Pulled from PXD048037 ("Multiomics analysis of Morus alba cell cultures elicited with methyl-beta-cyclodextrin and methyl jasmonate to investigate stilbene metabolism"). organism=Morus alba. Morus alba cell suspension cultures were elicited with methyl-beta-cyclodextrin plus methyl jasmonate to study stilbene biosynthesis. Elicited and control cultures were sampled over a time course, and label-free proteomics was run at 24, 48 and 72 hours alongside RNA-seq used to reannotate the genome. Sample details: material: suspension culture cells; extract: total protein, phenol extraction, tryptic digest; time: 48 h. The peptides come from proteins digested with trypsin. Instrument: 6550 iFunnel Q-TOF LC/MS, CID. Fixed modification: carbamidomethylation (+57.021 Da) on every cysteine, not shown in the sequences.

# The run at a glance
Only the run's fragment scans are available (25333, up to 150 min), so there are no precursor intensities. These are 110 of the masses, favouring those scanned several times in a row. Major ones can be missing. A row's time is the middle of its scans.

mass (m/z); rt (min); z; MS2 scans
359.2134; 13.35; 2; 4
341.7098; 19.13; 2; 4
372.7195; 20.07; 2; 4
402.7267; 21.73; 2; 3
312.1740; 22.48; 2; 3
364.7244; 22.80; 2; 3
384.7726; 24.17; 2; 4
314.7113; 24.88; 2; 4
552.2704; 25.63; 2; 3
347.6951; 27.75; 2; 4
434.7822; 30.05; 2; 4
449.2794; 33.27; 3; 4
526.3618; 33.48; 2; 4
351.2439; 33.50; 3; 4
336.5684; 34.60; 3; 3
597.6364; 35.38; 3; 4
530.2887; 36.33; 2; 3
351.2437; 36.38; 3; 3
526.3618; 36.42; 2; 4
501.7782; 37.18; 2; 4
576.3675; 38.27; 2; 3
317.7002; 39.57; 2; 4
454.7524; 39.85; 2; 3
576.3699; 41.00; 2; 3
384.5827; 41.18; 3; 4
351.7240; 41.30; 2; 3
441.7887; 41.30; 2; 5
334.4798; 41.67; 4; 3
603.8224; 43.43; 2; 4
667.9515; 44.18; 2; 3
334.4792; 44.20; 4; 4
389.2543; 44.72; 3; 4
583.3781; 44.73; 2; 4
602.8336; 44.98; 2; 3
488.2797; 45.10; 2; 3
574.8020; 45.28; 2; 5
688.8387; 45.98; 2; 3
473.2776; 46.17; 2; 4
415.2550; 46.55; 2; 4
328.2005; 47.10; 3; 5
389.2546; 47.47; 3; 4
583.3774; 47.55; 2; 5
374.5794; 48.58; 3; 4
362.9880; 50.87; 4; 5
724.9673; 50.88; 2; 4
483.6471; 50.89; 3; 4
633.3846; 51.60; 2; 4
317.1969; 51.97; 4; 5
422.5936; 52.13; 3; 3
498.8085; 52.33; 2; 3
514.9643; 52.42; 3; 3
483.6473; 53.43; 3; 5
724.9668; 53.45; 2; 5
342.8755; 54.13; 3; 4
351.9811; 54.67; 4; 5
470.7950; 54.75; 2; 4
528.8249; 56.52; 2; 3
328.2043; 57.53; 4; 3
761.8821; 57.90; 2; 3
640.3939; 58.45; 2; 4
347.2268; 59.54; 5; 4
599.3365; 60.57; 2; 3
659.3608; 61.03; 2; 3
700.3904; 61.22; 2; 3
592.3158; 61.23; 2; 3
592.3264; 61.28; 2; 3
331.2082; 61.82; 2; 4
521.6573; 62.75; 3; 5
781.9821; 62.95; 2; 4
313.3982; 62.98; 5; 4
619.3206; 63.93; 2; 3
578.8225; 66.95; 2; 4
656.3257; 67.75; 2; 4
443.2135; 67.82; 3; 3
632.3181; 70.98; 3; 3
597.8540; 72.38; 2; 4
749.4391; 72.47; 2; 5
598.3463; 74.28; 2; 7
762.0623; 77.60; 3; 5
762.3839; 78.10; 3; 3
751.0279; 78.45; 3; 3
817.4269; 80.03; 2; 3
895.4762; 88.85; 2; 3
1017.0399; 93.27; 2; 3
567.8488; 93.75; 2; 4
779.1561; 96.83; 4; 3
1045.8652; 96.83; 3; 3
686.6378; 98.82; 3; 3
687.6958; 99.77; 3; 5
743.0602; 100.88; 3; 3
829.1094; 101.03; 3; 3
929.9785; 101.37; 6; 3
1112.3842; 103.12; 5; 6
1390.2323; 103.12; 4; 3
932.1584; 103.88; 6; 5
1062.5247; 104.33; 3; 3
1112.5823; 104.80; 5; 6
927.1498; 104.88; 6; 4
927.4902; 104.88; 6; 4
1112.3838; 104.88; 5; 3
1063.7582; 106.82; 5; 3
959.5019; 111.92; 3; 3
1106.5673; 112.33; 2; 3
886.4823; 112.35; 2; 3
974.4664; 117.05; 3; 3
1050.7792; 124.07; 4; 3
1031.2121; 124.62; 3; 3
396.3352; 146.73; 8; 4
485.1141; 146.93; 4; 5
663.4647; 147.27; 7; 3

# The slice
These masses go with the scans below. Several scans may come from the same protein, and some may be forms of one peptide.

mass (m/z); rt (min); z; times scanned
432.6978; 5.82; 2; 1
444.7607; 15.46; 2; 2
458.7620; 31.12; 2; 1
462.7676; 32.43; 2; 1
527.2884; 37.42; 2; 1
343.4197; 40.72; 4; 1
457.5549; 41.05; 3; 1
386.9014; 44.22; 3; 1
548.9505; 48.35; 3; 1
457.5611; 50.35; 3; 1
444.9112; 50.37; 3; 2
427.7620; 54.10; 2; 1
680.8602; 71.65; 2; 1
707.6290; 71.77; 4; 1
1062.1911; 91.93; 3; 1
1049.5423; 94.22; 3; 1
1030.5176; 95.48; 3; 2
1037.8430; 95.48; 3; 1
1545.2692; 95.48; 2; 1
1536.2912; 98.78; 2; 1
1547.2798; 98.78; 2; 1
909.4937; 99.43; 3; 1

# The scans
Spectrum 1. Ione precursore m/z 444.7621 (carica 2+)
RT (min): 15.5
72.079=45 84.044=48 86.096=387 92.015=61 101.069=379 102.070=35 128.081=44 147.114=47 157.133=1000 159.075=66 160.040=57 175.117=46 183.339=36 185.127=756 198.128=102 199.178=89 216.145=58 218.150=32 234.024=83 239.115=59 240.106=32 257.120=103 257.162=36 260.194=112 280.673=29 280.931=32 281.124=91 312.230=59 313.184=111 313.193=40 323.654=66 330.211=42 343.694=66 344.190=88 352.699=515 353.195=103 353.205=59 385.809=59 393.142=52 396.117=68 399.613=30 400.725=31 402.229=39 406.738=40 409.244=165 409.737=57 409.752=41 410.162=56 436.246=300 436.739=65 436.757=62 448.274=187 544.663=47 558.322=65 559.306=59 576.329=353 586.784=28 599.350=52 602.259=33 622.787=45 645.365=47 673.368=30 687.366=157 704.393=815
Assigned peaks: {"84.044": "Imm-Q-NH3", "86.096": "Imm-L/I", "101.069": "Imm-Q", "147.114": "y1", "157.133": "a2", "185.127": "b2", "260.194": "y2", "313.184": "b3", "343.694": "y6-H2O^2+", "344.190": "y6-NH3^2+", "352.699": "y6^2+", "400.725": "y7-NH3^2+", "409.244": "y7^2+", "436.246": "p-NH3^2+", "448.274": "y4", "558.322": "y5-H2O", "559.306": "y5-NH3", "576.329": "y5", "687.366": "y6-NH3", "704.393": "y6"}
What it could be:
* ALQQSTLK [confident, 99%]
From: Fructose-bisphosphate aldolase (L484_013807, W9R450, Morus notabilis)

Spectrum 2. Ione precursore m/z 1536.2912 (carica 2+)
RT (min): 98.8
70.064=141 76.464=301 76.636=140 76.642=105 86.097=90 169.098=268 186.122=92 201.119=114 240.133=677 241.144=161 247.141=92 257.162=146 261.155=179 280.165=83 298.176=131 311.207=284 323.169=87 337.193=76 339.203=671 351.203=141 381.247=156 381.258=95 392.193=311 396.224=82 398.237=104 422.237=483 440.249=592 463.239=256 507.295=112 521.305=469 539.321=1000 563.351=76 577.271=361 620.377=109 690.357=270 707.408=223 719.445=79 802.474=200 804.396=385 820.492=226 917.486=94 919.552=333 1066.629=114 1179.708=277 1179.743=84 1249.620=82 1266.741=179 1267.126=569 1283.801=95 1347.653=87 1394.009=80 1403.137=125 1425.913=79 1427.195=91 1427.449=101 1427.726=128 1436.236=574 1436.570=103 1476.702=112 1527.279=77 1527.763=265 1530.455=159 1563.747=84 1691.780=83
Assigned peaks: {"70.064": "Imm-P", "86.097": "Imm-L/I", "169.098": "internal-PA", "240.133": "internal-PAA", "261.155": "y2", "280.165": "b3-H2O", "298.176": "b3", "339.203": "internal-VPAA", "351.203": "b4-H2O", "381.247": "internal-VPAI", "392.193": "y3", "422.237": "b5-H2O", "440.249": "b5", "463.239": "y4", "507.295": "internal-PAAVPA", "521.305": "b6-H2O", "539.321": "b6", "577.271": "y5", "690.357": "y6", "707.408": "b8", "802.474": "b9-H2O", "804.396": "y7", "820.492": "b9", "917.486": "y8", "919.552": "b10", "1066.629": "b11", "1179.708": "b12", "1266.741": "b13", "1267.126": "y24^2+", "1347.653": "y12", "1427.726": "y28-NH3^2+", "1436.236": "y28^2+", "1476.702": "y13", "1527.279": "p-H2O^2+", "1527.763": "p-NH3^2+", "1563.747": "y14", "1691.780": "y15"}
What it could be:
* TVPAAVPAIVFLSGGQSEEEATLNLNAMNK [confident, 99%]
From: Fructose-bisphosphate aldolase (L484_013807, W9R450, Morus notabilis)

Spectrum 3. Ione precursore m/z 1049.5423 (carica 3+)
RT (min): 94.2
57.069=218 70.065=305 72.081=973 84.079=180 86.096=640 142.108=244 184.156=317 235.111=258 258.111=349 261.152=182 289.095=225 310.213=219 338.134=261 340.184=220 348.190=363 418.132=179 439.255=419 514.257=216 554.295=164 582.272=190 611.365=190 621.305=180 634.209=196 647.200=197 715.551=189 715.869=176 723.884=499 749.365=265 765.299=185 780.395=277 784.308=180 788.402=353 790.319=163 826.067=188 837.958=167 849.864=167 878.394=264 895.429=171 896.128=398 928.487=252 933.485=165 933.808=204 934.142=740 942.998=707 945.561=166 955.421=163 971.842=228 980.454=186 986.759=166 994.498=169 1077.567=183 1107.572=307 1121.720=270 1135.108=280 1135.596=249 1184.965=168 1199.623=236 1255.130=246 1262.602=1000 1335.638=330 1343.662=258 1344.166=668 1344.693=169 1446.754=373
Assigned peaks: none
What it could be: unidentified

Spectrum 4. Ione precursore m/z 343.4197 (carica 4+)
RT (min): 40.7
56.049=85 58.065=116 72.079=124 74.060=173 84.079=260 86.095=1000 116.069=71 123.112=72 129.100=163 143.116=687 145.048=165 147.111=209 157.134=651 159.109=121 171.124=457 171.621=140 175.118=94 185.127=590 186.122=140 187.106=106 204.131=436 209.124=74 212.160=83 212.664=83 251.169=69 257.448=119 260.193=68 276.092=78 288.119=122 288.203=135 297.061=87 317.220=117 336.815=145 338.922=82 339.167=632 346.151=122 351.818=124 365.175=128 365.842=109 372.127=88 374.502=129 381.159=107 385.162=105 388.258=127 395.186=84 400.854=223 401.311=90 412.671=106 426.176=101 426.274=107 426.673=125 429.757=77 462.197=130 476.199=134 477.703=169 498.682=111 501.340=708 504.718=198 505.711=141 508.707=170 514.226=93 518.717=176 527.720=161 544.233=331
Assigned peaks: none
What it could be: unassigned

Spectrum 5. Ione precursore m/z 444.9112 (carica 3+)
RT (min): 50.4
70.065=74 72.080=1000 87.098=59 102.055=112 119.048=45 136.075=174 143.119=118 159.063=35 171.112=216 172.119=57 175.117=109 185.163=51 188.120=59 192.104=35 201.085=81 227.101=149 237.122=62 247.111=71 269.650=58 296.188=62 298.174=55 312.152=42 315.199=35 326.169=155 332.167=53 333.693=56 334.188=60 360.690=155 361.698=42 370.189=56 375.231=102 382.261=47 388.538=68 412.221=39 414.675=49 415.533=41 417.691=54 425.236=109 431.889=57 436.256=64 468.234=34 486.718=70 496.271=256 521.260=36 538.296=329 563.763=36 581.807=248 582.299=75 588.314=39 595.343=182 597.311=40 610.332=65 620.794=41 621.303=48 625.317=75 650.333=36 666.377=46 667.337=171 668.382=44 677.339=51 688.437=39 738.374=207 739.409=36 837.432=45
Assigned peaks: {"70.065": "Imm-P", "72.080": "Imm-V", "102.055": "Imm-E", "136.075": "Imm-Y", "143.119": "a2", "171.112": "b2", "175.117": "y1", "188.120": "y3^2+", "201.085": "internal-AE", "227.101": "internal-PE", "269.650": "y4^2+", "326.169": "internal-PEV", "360.690": "y6-H2O^2+", "375.231": "y3", "425.236": "internal-PEVV", "496.271": "b5", "521.260": "y4-NH3", "538.296": "y4", "581.807": "y10^2+", "595.343": "b6", "625.317": "internal-PEVVAE", "666.377": "b7", "667.337": "y5", "738.374": "y6", "837.432": "y7"}
What it could be:
* VAPEVVAEYTVR [confident, 99%]
From: a variant or close relative of Fructose-bisphosphate aldolase (L484_013807, W9R450, Morus notabilis)

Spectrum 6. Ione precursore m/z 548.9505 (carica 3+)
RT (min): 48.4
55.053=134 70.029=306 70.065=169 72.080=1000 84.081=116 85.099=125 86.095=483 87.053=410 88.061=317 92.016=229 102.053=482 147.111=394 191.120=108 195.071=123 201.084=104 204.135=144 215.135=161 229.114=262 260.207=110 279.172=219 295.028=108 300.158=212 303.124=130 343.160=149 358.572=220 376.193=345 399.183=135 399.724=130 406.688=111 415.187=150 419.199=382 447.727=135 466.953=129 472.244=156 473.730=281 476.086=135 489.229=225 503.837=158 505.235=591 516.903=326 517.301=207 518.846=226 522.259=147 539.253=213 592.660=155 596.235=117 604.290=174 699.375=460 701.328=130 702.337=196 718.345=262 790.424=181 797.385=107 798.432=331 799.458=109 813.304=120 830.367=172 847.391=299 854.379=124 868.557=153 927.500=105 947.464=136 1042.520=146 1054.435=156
Assigned peaks: {"72.080": "Imm-V", "86.095": "Imm-L/I", "88.061": "y1^2+", "102.053": "Imm-E", "343.160": "internal-NVE", "376.193": "y3", "399.724": "b7^2+", "415.187": "y7-H2O^2+", "472.244": "b4", "473.730": "y8^2+", "505.235": "y4", "699.375": "b6", "701.328": "y6-NH3", "718.345": "y6", "798.432": "b7", "830.367": "y7-NH3", "847.391": "y7", "927.500": "b8"}
What it could be:
* [+27.9949]-RLSSINVENVESNR [doubtful, 30%]
* RLS[+27.9949]SINVENVESNR [doubtful, 30%]
* RLSS[+27.9949]INVENVESNR [doubtful, 30%]
Positional isomers that this scan does not fully resolve.
From: Fructose-bisphosphate aldolase (L484_013807, W9R450, Morus notabilis)

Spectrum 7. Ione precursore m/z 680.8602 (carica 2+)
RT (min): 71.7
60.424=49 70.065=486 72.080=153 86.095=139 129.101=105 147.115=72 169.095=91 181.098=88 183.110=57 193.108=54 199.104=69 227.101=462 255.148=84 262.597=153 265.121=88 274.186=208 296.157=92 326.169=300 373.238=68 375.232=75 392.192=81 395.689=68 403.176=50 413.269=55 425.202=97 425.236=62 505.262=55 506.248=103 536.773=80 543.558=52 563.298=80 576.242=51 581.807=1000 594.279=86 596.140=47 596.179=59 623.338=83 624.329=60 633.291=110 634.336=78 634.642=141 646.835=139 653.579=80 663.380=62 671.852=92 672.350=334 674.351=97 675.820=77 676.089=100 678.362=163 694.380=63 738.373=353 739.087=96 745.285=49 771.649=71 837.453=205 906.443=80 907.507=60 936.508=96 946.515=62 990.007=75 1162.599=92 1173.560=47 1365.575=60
Compared with scan 5, the neutral mass is about 27.99 Da heavier. Recurring here: that scan's y3, y6 and y10^2+. Shifted by that mass: that scan's b2 to 199.104, b6 to 623.338, b7 to 694.380.
Assigned peaks: {"70.065": "Imm-P", "72.080": "Imm-V", "169.095": "internal-AP", "181.098": "b2-H2O", "199.104": "b2", "227.101": "internal-PE", "274.186": "y2", "296.157": "b3", "326.169": "internal-PEV", "375.232": "y3", "425.202": "b4", "425.236": "internal-PEVV", "506.248": "b5-H2O", "581.807": "y10^2+", "623.338": "b6", "671.852": "p-H2O^2+", "672.350": "p-NH3^2+", "694.380": "b7", "738.373": "y6", "837.453": "y7", "936.508": "y8", "1162.599": "y10"}
What it could be:
* [+27.9949]-VAPEVVAEYTVR [leaning, 80%]
* something unlisted [doubtful, 20%]
From: a variant or close relative of Fructose-bisphosphate aldolase (L484_013807, W9R450, Morus notabilis), if the peptide is right

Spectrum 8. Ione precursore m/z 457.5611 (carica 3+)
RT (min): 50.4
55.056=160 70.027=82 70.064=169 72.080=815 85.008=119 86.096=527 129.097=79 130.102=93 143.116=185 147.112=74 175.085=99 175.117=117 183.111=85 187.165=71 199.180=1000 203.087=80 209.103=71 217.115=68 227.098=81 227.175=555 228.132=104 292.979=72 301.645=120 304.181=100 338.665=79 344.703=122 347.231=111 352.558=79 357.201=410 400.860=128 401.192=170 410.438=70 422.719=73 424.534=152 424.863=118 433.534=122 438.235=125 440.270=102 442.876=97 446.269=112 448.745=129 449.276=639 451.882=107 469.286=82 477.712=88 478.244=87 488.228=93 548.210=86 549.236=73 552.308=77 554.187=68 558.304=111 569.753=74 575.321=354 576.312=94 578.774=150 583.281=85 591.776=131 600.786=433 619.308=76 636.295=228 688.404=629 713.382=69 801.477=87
Assigned peaks: none
What it could be: unknown

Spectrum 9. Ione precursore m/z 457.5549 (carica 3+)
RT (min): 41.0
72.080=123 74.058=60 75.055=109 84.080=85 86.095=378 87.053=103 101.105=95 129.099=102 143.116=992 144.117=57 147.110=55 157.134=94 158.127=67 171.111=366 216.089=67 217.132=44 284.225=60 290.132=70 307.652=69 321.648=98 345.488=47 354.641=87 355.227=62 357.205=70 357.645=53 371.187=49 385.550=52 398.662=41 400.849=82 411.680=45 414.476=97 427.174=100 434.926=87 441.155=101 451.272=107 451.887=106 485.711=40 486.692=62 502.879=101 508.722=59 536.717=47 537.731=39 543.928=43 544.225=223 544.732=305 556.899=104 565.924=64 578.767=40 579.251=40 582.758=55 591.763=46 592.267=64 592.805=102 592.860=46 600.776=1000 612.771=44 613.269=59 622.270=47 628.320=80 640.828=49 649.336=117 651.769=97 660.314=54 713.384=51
Assigned peaks: none
What it could be: no confident match

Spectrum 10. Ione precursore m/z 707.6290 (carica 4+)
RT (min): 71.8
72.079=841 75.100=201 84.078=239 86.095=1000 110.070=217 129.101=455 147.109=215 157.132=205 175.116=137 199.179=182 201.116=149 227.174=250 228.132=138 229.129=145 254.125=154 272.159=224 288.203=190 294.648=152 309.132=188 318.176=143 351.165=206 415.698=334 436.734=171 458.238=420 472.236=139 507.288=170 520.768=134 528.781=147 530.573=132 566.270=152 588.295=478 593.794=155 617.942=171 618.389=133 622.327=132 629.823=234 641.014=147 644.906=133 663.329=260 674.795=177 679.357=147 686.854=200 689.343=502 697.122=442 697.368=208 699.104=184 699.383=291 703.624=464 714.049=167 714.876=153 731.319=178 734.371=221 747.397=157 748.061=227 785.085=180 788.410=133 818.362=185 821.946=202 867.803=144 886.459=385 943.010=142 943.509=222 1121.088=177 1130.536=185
Assigned peaks: none
What it could be: no reliable match

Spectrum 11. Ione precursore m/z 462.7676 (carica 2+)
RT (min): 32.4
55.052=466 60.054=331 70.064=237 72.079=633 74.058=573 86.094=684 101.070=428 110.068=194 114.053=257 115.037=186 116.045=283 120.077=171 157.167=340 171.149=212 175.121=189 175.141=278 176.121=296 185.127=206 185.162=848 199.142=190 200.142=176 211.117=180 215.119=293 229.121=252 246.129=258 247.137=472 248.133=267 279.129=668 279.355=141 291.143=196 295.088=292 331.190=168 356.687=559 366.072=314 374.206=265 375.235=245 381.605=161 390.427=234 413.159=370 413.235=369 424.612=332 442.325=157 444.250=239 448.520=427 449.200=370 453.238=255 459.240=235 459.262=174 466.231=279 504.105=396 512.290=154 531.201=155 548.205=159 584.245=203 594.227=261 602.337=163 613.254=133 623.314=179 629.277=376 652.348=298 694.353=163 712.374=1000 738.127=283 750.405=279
Assigned peaks: {"72.079": "Imm-V", "74.058": "Imm-T", "86.094": "Imm-L/I", "110.068": "Imm-H", "175.121": "y1", "185.162": "a2", "248.133": "y4-NH3^2+", "356.687": "y6^2+", "375.235": "y3", "413.235": "b4", "512.290": "y4", "623.314": "y5-H2O", "694.353": "y6-H2O", "712.374": "y6", "750.405": "b7"}
What it could be:
* VIAEHTVR [leaning, 80%]
* something unlisted [doubtful, 20%]
From: Fructose-bisphosphate aldolase (L484_013807, W9R450, Morus notabilis), if the peptide is right

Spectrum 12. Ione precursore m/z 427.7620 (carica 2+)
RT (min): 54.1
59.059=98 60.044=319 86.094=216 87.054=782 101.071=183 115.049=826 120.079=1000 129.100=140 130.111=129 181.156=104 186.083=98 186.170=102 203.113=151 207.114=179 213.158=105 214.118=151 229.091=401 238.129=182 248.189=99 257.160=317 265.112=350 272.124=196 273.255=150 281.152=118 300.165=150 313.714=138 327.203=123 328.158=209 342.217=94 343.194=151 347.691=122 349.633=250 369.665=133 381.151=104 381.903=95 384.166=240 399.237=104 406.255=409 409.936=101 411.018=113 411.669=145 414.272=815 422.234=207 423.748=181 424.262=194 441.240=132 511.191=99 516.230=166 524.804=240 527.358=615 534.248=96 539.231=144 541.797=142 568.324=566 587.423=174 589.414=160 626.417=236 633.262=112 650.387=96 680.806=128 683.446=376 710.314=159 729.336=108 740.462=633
Assigned peaks: {"86.094": "Imm-L/I", "87.054": "a1", "115.049": "b1", "129.100": "y1-H2O", "214.118": "internal-GGV", "229.091": "b3", "300.165": "a4", "313.714": "y6^2+", "328.158": "b4", "342.217": "y7^2+", "414.272": "y4", "441.240": "b5", "527.358": "y5", "626.417": "y6", "683.446": "y7", "740.462": "y8"}
What it could be:
* [+43.0058]-AGGVLPGIK [fairly confident, 90%]
From: Fructose-bisphosphate aldolase (L484_013807, W9R450, Morus notabilis)

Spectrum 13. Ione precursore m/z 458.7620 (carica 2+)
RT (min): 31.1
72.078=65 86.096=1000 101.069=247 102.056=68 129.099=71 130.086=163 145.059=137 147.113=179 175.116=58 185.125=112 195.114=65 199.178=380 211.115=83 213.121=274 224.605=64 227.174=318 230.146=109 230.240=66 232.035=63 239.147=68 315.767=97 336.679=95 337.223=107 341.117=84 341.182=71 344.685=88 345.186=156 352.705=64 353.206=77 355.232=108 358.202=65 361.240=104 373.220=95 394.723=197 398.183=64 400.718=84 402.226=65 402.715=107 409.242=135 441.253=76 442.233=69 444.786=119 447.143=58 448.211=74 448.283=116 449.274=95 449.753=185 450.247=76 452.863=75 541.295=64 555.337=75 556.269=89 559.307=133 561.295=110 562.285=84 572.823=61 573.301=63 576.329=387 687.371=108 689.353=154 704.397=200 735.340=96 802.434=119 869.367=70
Against scan 1, the neutral mass is about 28.00 Da heavier. The peaks in common include that scan's y1, y4, y5, y6, y6^2+ and y7^2+. Shifted by that mass: that scan's b2 to 213.121, b3 to 341.182.
Assigned peaks: {"86.096": "Imm-L/I", "130.086": "y1-NH3", "147.113": "y1", "185.125": "a2", "195.114": "b2-H2O", "213.121": "b2", "341.182": "b3", "352.705": "y6^2+", "361.240": "y3", "409.242": "y7^2+", "448.283": "y4", "449.753": "p-H2O^2+", "450.247": "p-NH3^2+", "556.269": "b5", "559.307": "y5-NH3", "576.329": "y5", "687.371": "y6-NH3", "704.397": "y6"}
What it could be:
* [+27.9949]-ALQQSTLK [fairly confident, 85%]
* something unlisted [doubtful, 15%]
From: Fructose-bisphosphate aldolase (L484_013807, W9R450, Morus notabilis)

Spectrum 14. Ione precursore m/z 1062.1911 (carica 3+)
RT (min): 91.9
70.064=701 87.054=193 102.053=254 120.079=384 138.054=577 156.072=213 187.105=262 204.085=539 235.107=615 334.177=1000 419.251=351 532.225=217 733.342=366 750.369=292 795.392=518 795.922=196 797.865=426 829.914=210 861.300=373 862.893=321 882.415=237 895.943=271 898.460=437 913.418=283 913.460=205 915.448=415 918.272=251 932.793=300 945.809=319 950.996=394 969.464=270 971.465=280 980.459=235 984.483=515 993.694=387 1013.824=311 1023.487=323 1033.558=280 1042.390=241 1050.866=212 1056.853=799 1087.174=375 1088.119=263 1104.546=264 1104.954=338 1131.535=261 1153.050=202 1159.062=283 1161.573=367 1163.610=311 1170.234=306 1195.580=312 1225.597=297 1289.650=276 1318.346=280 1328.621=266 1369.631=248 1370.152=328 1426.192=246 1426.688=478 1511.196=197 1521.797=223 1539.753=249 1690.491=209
Assigned peaks: {"70.064": "Imm-P", "87.054": "Imm-N", "102.053": "Imm-E", "235.107": "b2", "334.177": "b3", "750.369": "y13^2+", "795.392": "y7", "969.464": "y17^2+", "1131.535": "b10-NH3", "1225.597": "y22^2+", "1289.650": "y23^2+", "1369.631": "y24^2+", "1426.192": "y25^2+", "1426.688": "y25^2+ 13C", "1511.196": "b27-NH3^2+"}
What it could be:
* YAVICQENGLVPIVEPEILVDGPHDIEK plus a calcium ion in place of two protons (+37.947 Da), site not determined [tentative, 40%]
* something unlisted [tentative, 60%]
From: Fructose-bisphosphate aldolase (L484_013807, W9R450, Morus notabilis), if the peptide is right

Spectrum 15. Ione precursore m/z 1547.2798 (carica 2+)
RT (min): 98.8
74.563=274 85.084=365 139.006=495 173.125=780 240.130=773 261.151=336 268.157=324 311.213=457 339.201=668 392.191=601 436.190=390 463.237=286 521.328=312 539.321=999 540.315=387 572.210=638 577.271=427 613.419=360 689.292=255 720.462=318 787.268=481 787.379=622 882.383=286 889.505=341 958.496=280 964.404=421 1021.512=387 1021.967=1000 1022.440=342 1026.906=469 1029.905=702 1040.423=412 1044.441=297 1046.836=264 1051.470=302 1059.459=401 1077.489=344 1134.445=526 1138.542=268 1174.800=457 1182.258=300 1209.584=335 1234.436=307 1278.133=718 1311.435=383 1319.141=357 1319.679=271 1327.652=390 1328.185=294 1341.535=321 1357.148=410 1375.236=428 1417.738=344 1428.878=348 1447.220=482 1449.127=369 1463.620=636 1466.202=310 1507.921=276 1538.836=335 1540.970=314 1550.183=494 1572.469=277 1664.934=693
Assigned peaks: {"173.125": "a2", "261.151": "y2", "339.201": "internal-VPAA", "392.191": "y3", "463.237": "y4", "539.321": "b6", "577.271": "y5", "787.379": "y7-NH3", "1278.133": "y24^2+", "1319.141": "y25-NH3^2+", "1327.652": "y25^2+", "1447.220": "y28^2+"}
What it could be:
* TVPAAVPAIVFLSGGQSEEEATLNLNAMNK and a sodium ion in place of a proton (+21.982 Da), position not fixed by the fragments [tentative, 40%]
* something unlisted [tentative, 60%]
From: Fructose-bisphosphate aldolase (L484_013807, W9R450, Morus notabilis), if the peptide is right

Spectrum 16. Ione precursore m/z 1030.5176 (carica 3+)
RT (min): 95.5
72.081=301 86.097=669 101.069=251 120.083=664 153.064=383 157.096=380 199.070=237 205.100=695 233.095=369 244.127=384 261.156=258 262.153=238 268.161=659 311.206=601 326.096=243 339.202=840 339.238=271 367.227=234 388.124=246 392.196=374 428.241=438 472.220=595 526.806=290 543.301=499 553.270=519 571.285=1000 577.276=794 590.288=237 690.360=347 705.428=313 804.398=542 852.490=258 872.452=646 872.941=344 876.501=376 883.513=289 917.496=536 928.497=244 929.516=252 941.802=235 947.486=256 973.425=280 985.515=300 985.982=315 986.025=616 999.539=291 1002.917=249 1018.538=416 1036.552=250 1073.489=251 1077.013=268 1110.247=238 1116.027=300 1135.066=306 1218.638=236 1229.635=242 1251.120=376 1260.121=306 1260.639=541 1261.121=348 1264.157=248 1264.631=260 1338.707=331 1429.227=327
Assigned peaks: {"72.081": "Imm-V", "86.097": "Imm-L/I", "101.069": "Imm-Q", "120.083": "Imm-F", "205.100": "a2", "233.095": "b2", "244.127": "y2-NH3", "261.156": "y2", "339.202": "internal-PAAV", "392.196": "y3", "472.220": "b5", "553.270": "b6-H2O", "571.285": "b6", "577.276": "y5", "690.360": "y6", "804.398": "y7", "917.496": "y8", "1018.538": "y9", "1077.013": "y20^2+", "1251.120": "y24-H2O^2+", "1260.121": "y24^2+", "1429.227": "y28^2+"}
What it could be:
* TMPAAVPAVVFLSGGQSEEEATLNLNAMNK [fairly confident, 90%]
From: a variant or close relative of Fructose-bisphosphate aldolase (L484_013807, W9R450, Morus notabilis)

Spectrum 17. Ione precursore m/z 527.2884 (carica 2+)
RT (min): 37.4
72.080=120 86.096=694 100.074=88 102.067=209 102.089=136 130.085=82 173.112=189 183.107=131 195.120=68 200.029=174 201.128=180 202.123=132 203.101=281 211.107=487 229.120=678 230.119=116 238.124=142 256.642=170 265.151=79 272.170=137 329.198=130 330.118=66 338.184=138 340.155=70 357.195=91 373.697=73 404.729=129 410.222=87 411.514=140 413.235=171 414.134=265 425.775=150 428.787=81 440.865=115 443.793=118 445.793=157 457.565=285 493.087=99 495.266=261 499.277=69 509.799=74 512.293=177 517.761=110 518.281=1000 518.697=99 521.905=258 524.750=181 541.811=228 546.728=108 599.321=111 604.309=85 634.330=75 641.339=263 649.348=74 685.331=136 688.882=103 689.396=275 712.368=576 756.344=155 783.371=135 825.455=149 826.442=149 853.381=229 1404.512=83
Assigned peaks: {"72.080": "Imm-V", "86.096": "Imm-L/I", "211.107": "b2-H2O", "229.120": "b2", "338.184": "internal-HTV", "413.235": "b4", "495.266": "y4-NH3", "512.293": "y4", "518.281": "p-H2O^2+", "641.339": "y5", "712.368": "y6", "825.455": "y7"}
What it could be:
* EVIAEHTVR [confident, 98%]
From: Fructose-bisphosphate aldolase (L484_013807, W9R450, Morus notabilis)

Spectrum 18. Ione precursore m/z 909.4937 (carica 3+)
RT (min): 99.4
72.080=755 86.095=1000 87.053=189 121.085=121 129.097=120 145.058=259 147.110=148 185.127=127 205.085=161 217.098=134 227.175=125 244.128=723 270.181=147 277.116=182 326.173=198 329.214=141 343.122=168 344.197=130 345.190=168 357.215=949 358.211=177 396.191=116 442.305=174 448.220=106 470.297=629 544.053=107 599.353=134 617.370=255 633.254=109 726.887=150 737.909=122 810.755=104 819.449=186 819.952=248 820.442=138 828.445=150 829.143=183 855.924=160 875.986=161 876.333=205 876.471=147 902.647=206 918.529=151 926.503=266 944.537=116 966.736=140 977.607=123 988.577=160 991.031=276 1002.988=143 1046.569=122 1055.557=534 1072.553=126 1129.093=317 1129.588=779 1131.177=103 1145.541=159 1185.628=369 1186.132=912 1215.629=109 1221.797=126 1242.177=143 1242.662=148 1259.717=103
Assigned peaks: {"72.080": "Imm-V", "86.095": "Imm-L/I", "145.058": "b2", "227.175": "internal-IL", "244.128": "b3", "270.181": "internal-GVI", "277.116": "internal-FE", "329.214": "a4", "344.197": "internal-PFV", "357.215": "b4", "470.297": "b5", "599.353": "b6-H2O", "617.370": "b6", "737.909": "y14^2+", "819.449": "y15^2+", "819.952": "y15^2+ 13C", "828.445": "y22^3+", "875.986": "y16^2+", "926.503": "y17^2+", "991.031": "y18^2+", "1046.569": "y19-H2O^2+", "1055.557": "y19^2+", "1129.093": "y20^2+", "1129.588": "y20^2+ 13C", "1185.628": "y21^2+", "1186.132": "y21^2+ 13C", "1242.177": "y22^2+", "1259.717": "y12"}
What it could be:
* SGVILFEETLYQSTAAGKPFVEVLK [fairly confident, 90%]
From: Fructose-bisphosphate aldolase (L484_013807, W9R450, Morus notabilis)

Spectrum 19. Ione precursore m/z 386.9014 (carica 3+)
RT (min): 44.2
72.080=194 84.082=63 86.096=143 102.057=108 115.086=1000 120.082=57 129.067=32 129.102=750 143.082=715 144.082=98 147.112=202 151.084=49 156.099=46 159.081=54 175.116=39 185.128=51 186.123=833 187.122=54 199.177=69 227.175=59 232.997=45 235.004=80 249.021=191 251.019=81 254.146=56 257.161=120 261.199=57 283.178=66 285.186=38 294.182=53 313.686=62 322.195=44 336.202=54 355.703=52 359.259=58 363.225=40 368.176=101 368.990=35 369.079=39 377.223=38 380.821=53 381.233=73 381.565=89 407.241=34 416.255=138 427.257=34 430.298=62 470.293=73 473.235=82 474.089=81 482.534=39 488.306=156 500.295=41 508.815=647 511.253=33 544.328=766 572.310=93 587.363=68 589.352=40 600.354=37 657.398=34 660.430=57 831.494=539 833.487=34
Assigned peaks: {"72.080": "Imm-V", "84.082": "Imm-K-NH3", "86.096": "Imm-L/I", "115.086": "a2", "120.082": "Imm-F", "129.067": "internal-AG", "129.102": "y1-H2O", "143.082": "b2", "147.112": "y1", "186.123": "internal-GK", "257.161": "internal-AGK", "283.178": "internal-GKP", "285.186": "y5-H2O^2+", "336.202": "b7^2+", "359.259": "y3", "381.233": "p-NH3^3+", "381.565": "p-NH3^3+ 13C", "407.241": "b5-H2O", "416.255": "y7^2+", "470.293": "y4-H2O", "473.235": "internal-PFVE", "488.306": "y4", "500.295": "y9-NH3^2+", "508.815": "y9^2+", "544.328": "y10^2+", "572.310": "b6", "831.494": "y7"}
What it could be:
* AAGKPFVEVLK [confident, 99%]
From: Fructose-bisphosphate aldolase (L484_013807, W9R450, Morus notabilis)

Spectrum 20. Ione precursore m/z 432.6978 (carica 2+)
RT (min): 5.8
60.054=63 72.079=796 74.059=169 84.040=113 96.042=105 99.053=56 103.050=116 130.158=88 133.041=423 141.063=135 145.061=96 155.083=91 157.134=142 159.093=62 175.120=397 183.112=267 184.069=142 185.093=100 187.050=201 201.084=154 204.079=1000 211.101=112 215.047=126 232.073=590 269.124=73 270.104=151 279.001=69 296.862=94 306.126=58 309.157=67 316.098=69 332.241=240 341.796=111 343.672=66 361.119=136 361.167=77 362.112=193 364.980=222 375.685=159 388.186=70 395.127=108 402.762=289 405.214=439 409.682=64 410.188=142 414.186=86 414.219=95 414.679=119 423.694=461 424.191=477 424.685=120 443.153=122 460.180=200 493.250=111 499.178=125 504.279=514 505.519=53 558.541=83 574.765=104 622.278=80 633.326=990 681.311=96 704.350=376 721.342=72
Assigned peaks: {"72.079": "Imm-V", "133.041": "a1", "175.120": "y1", "204.079": "a2", "232.073": "b2", "343.672": "y6-H2O^2+", "361.119": "b3", "388.186": "y3-NH3", "405.214": "y3", "423.694": "p-H2O^2+", "424.191": "p-NH3^2+", "460.180": "b4", "504.279": "y4", "633.326": "y5", "704.350": "y6"}
What it could be:
* CAEVTER [confident, 98%]
From: Fructose-bisphosphate aldolase (L484_013807, W9R450, Morus notabilis)

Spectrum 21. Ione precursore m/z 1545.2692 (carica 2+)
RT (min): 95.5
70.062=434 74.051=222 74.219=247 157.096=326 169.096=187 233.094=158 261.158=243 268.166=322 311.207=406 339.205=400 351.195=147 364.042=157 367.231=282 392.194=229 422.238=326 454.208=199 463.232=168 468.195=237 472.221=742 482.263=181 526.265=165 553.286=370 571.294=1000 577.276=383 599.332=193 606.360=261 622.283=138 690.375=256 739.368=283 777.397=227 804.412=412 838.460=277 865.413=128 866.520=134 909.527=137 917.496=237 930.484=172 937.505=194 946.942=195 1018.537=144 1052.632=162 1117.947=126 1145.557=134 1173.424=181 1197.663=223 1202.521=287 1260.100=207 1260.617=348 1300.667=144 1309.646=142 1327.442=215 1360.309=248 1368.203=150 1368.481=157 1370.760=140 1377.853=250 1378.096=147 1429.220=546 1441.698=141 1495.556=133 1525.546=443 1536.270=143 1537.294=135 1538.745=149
Same neutral mass as scan 16, in a different charge state and at about the same time. Recurring here: scan 16's b6, y2, y3, y5, y7, y8, y9 and y28^2+.
Assigned peaks: {"169.096": "internal-PA", "233.094": "b2", "261.158": "y2", "268.166": "internal-AVP", "367.231": "internal-VPAV", "392.194": "y3", "454.208": "b5-H2O", "463.232": "y4", "472.221": "b5", "553.286": "b6-H2O", "571.294": "b6", "577.276": "y5", "739.368": "b8", "804.412": "y7", "838.460": "b9", "909.527": "a10", "917.496": "y8", "937.505": "b10", "946.942": "y18^2+", "1018.537": "y9", "1197.663": "b12", "1300.667": "y25-H2O^2+", "1309.646": "y25^2+", "1429.220": "y28^2+", "1536.270": "p-H2O^2+"}
What it could be:
* TMPAAVPAVVFLSGGQSEEEATLNLNAMNK [fairly confident, 90%]
From: a variant or close relative of Fructose-bisphosphate aldolase (L484_013807, W9R450, Morus notabilis)

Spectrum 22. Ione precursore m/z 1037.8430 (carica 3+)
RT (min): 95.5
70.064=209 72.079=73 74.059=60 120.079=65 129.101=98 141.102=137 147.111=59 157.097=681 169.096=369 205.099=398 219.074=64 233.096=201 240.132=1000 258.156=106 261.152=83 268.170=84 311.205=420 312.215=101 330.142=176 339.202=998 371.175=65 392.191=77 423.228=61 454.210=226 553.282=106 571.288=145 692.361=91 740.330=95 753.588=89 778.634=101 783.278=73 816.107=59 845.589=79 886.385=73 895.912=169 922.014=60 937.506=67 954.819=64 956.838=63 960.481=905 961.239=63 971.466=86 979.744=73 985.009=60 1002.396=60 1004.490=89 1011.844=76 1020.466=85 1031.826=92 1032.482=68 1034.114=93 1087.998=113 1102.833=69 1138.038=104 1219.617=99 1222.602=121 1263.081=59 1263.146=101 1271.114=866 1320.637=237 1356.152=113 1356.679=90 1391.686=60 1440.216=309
Assigned peaks: {"70.064": "Imm-P", "72.079": "Imm-V", "74.059": "y1^2+", "120.079": "Imm-F", "129.101": "y1-H2O", "147.111": "y1", "205.099": "a2", "233.096": "b2", "240.132": "internal-PAA", "261.152": "y2", "330.142": "b3", "339.202": "internal-PAAV", "392.191": "y3", "454.210": "b5-H2O", "553.282": "b6-H2O", "571.288": "b6", "937.506": "b10", "1031.826": "p-H2O^3+", "1087.998": "y20^2+", "1222.602": "y23^2+", "1271.114": "y24^2+", "1320.637": "y25^2+", "1356.152": "y26^2+", "1391.686": "y27^2+", "1440.216": "y28^2+"}
What it could be:
* TMPAAVPAVVFLSGGQSEEEATLNLNAMNK + a sodium ion in place of a proton (+21.982 Da) (site open) [tentative, 40%]
* something unlisted [tentative, 60%]
From: a variant or close relative of Fructose-bisphosphate aldolase (L484_013807, W9R450, Morus notabilis), if the peptide is right

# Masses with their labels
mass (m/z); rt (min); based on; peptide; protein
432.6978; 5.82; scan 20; CAEVTER; Fructose-bisphosphate aldolase (W9R450)
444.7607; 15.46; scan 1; ALQQSTLK; Fructose-bisphosphate aldolase (W9R450)
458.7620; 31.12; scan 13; [+27.9949]-ALQQSTLK; Fructose-bisphosphate aldolase (W9R450)
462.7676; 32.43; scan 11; VIAEHTVR (uncertain); Fructose-bisphosphate aldolase (W9R450), if the peptide is right
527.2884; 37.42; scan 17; EVIAEHTVR; Fructose-bisphosphate aldolase (W9R450)
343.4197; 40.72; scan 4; no label; -
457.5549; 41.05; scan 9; no label; -
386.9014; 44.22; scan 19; AAGKPFVEVLK; Fructose-bisphosphate aldolase (W9R450)
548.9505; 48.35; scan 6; [+27.9949]-RLSSINVENVESNR (site uncertain); Fructose-bisphosphate aldolase (W9R450)
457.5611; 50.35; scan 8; no label; -
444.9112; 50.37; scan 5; VAPEVVAEYTVR; a variant or close relative of Fructose-bisphosphate aldolase (W9R450)
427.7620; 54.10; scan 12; [+43.0058]-AGGVLPGIK; Fructose-bisphosphate aldolase (W9R450)
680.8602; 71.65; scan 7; [+27.9949]-VAPEVVAEYTVR (uncertain); a variant or close relative of Fructose-bisphosphate aldolase (W9R450), if the peptide is right
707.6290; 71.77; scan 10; no label; -
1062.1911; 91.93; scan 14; YAVICQENGLVPIVEPEILVDGPHDIEK with a calcium ion in place of two protons (+37.947 Da); the site is not settled (only a guess); Fructose-bisphosphate aldolase (W9R450), if the peptide is right
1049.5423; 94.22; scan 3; no label; -
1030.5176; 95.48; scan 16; TMPAAVPAVVFLSGGQSEEEATLNLNAMNK; a variant or close relative of Fructose-bisphosphate aldolase (W9R450)
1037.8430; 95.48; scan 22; TMPAAVPAVVFLSGGQSEEEATLNLNAMNK with a sodium ion in place of a proton (+21.982 Da) (unlocalised) (only a guess); a variant or close relative of Fructose-bisphosphate aldolase (W9R450), if the peptide is right
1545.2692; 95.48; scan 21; TMPAAVPAVVFLSGGQSEEEATLNLNAMNK; a variant or close relative of Fructose-bisphosphate aldolase (W9R450)
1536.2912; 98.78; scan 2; TVPAAVPAIVFLSGGQSEEEATLNLNAMNK; Fructose-bisphosphate aldolase (W9R450)
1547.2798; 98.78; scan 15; TVPAAVPAIVFLSGGQSEEEATLNLNAMNK, carrying a sodium ion in place of a proton (+21.982 Da) at an undetermined site (only a guess); Fructose-bisphosphate aldolase (W9R450), if the peptide is right
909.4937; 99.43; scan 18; SGVILFEETLYQSTAAGKPFVEVLK; Fructose-bisphosphate aldolase (W9R450)

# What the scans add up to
- Scans 1, 2, 5, 6, 12, 13, 16, 17, 18, 19, 20 and 21: 10 peptides of Fructose-bisphosphate aldolase (L484_013807, W9R450, Morus notabilis) or of its close relatives. Scans 7, 11, 14, 15 and 22 may belong here too.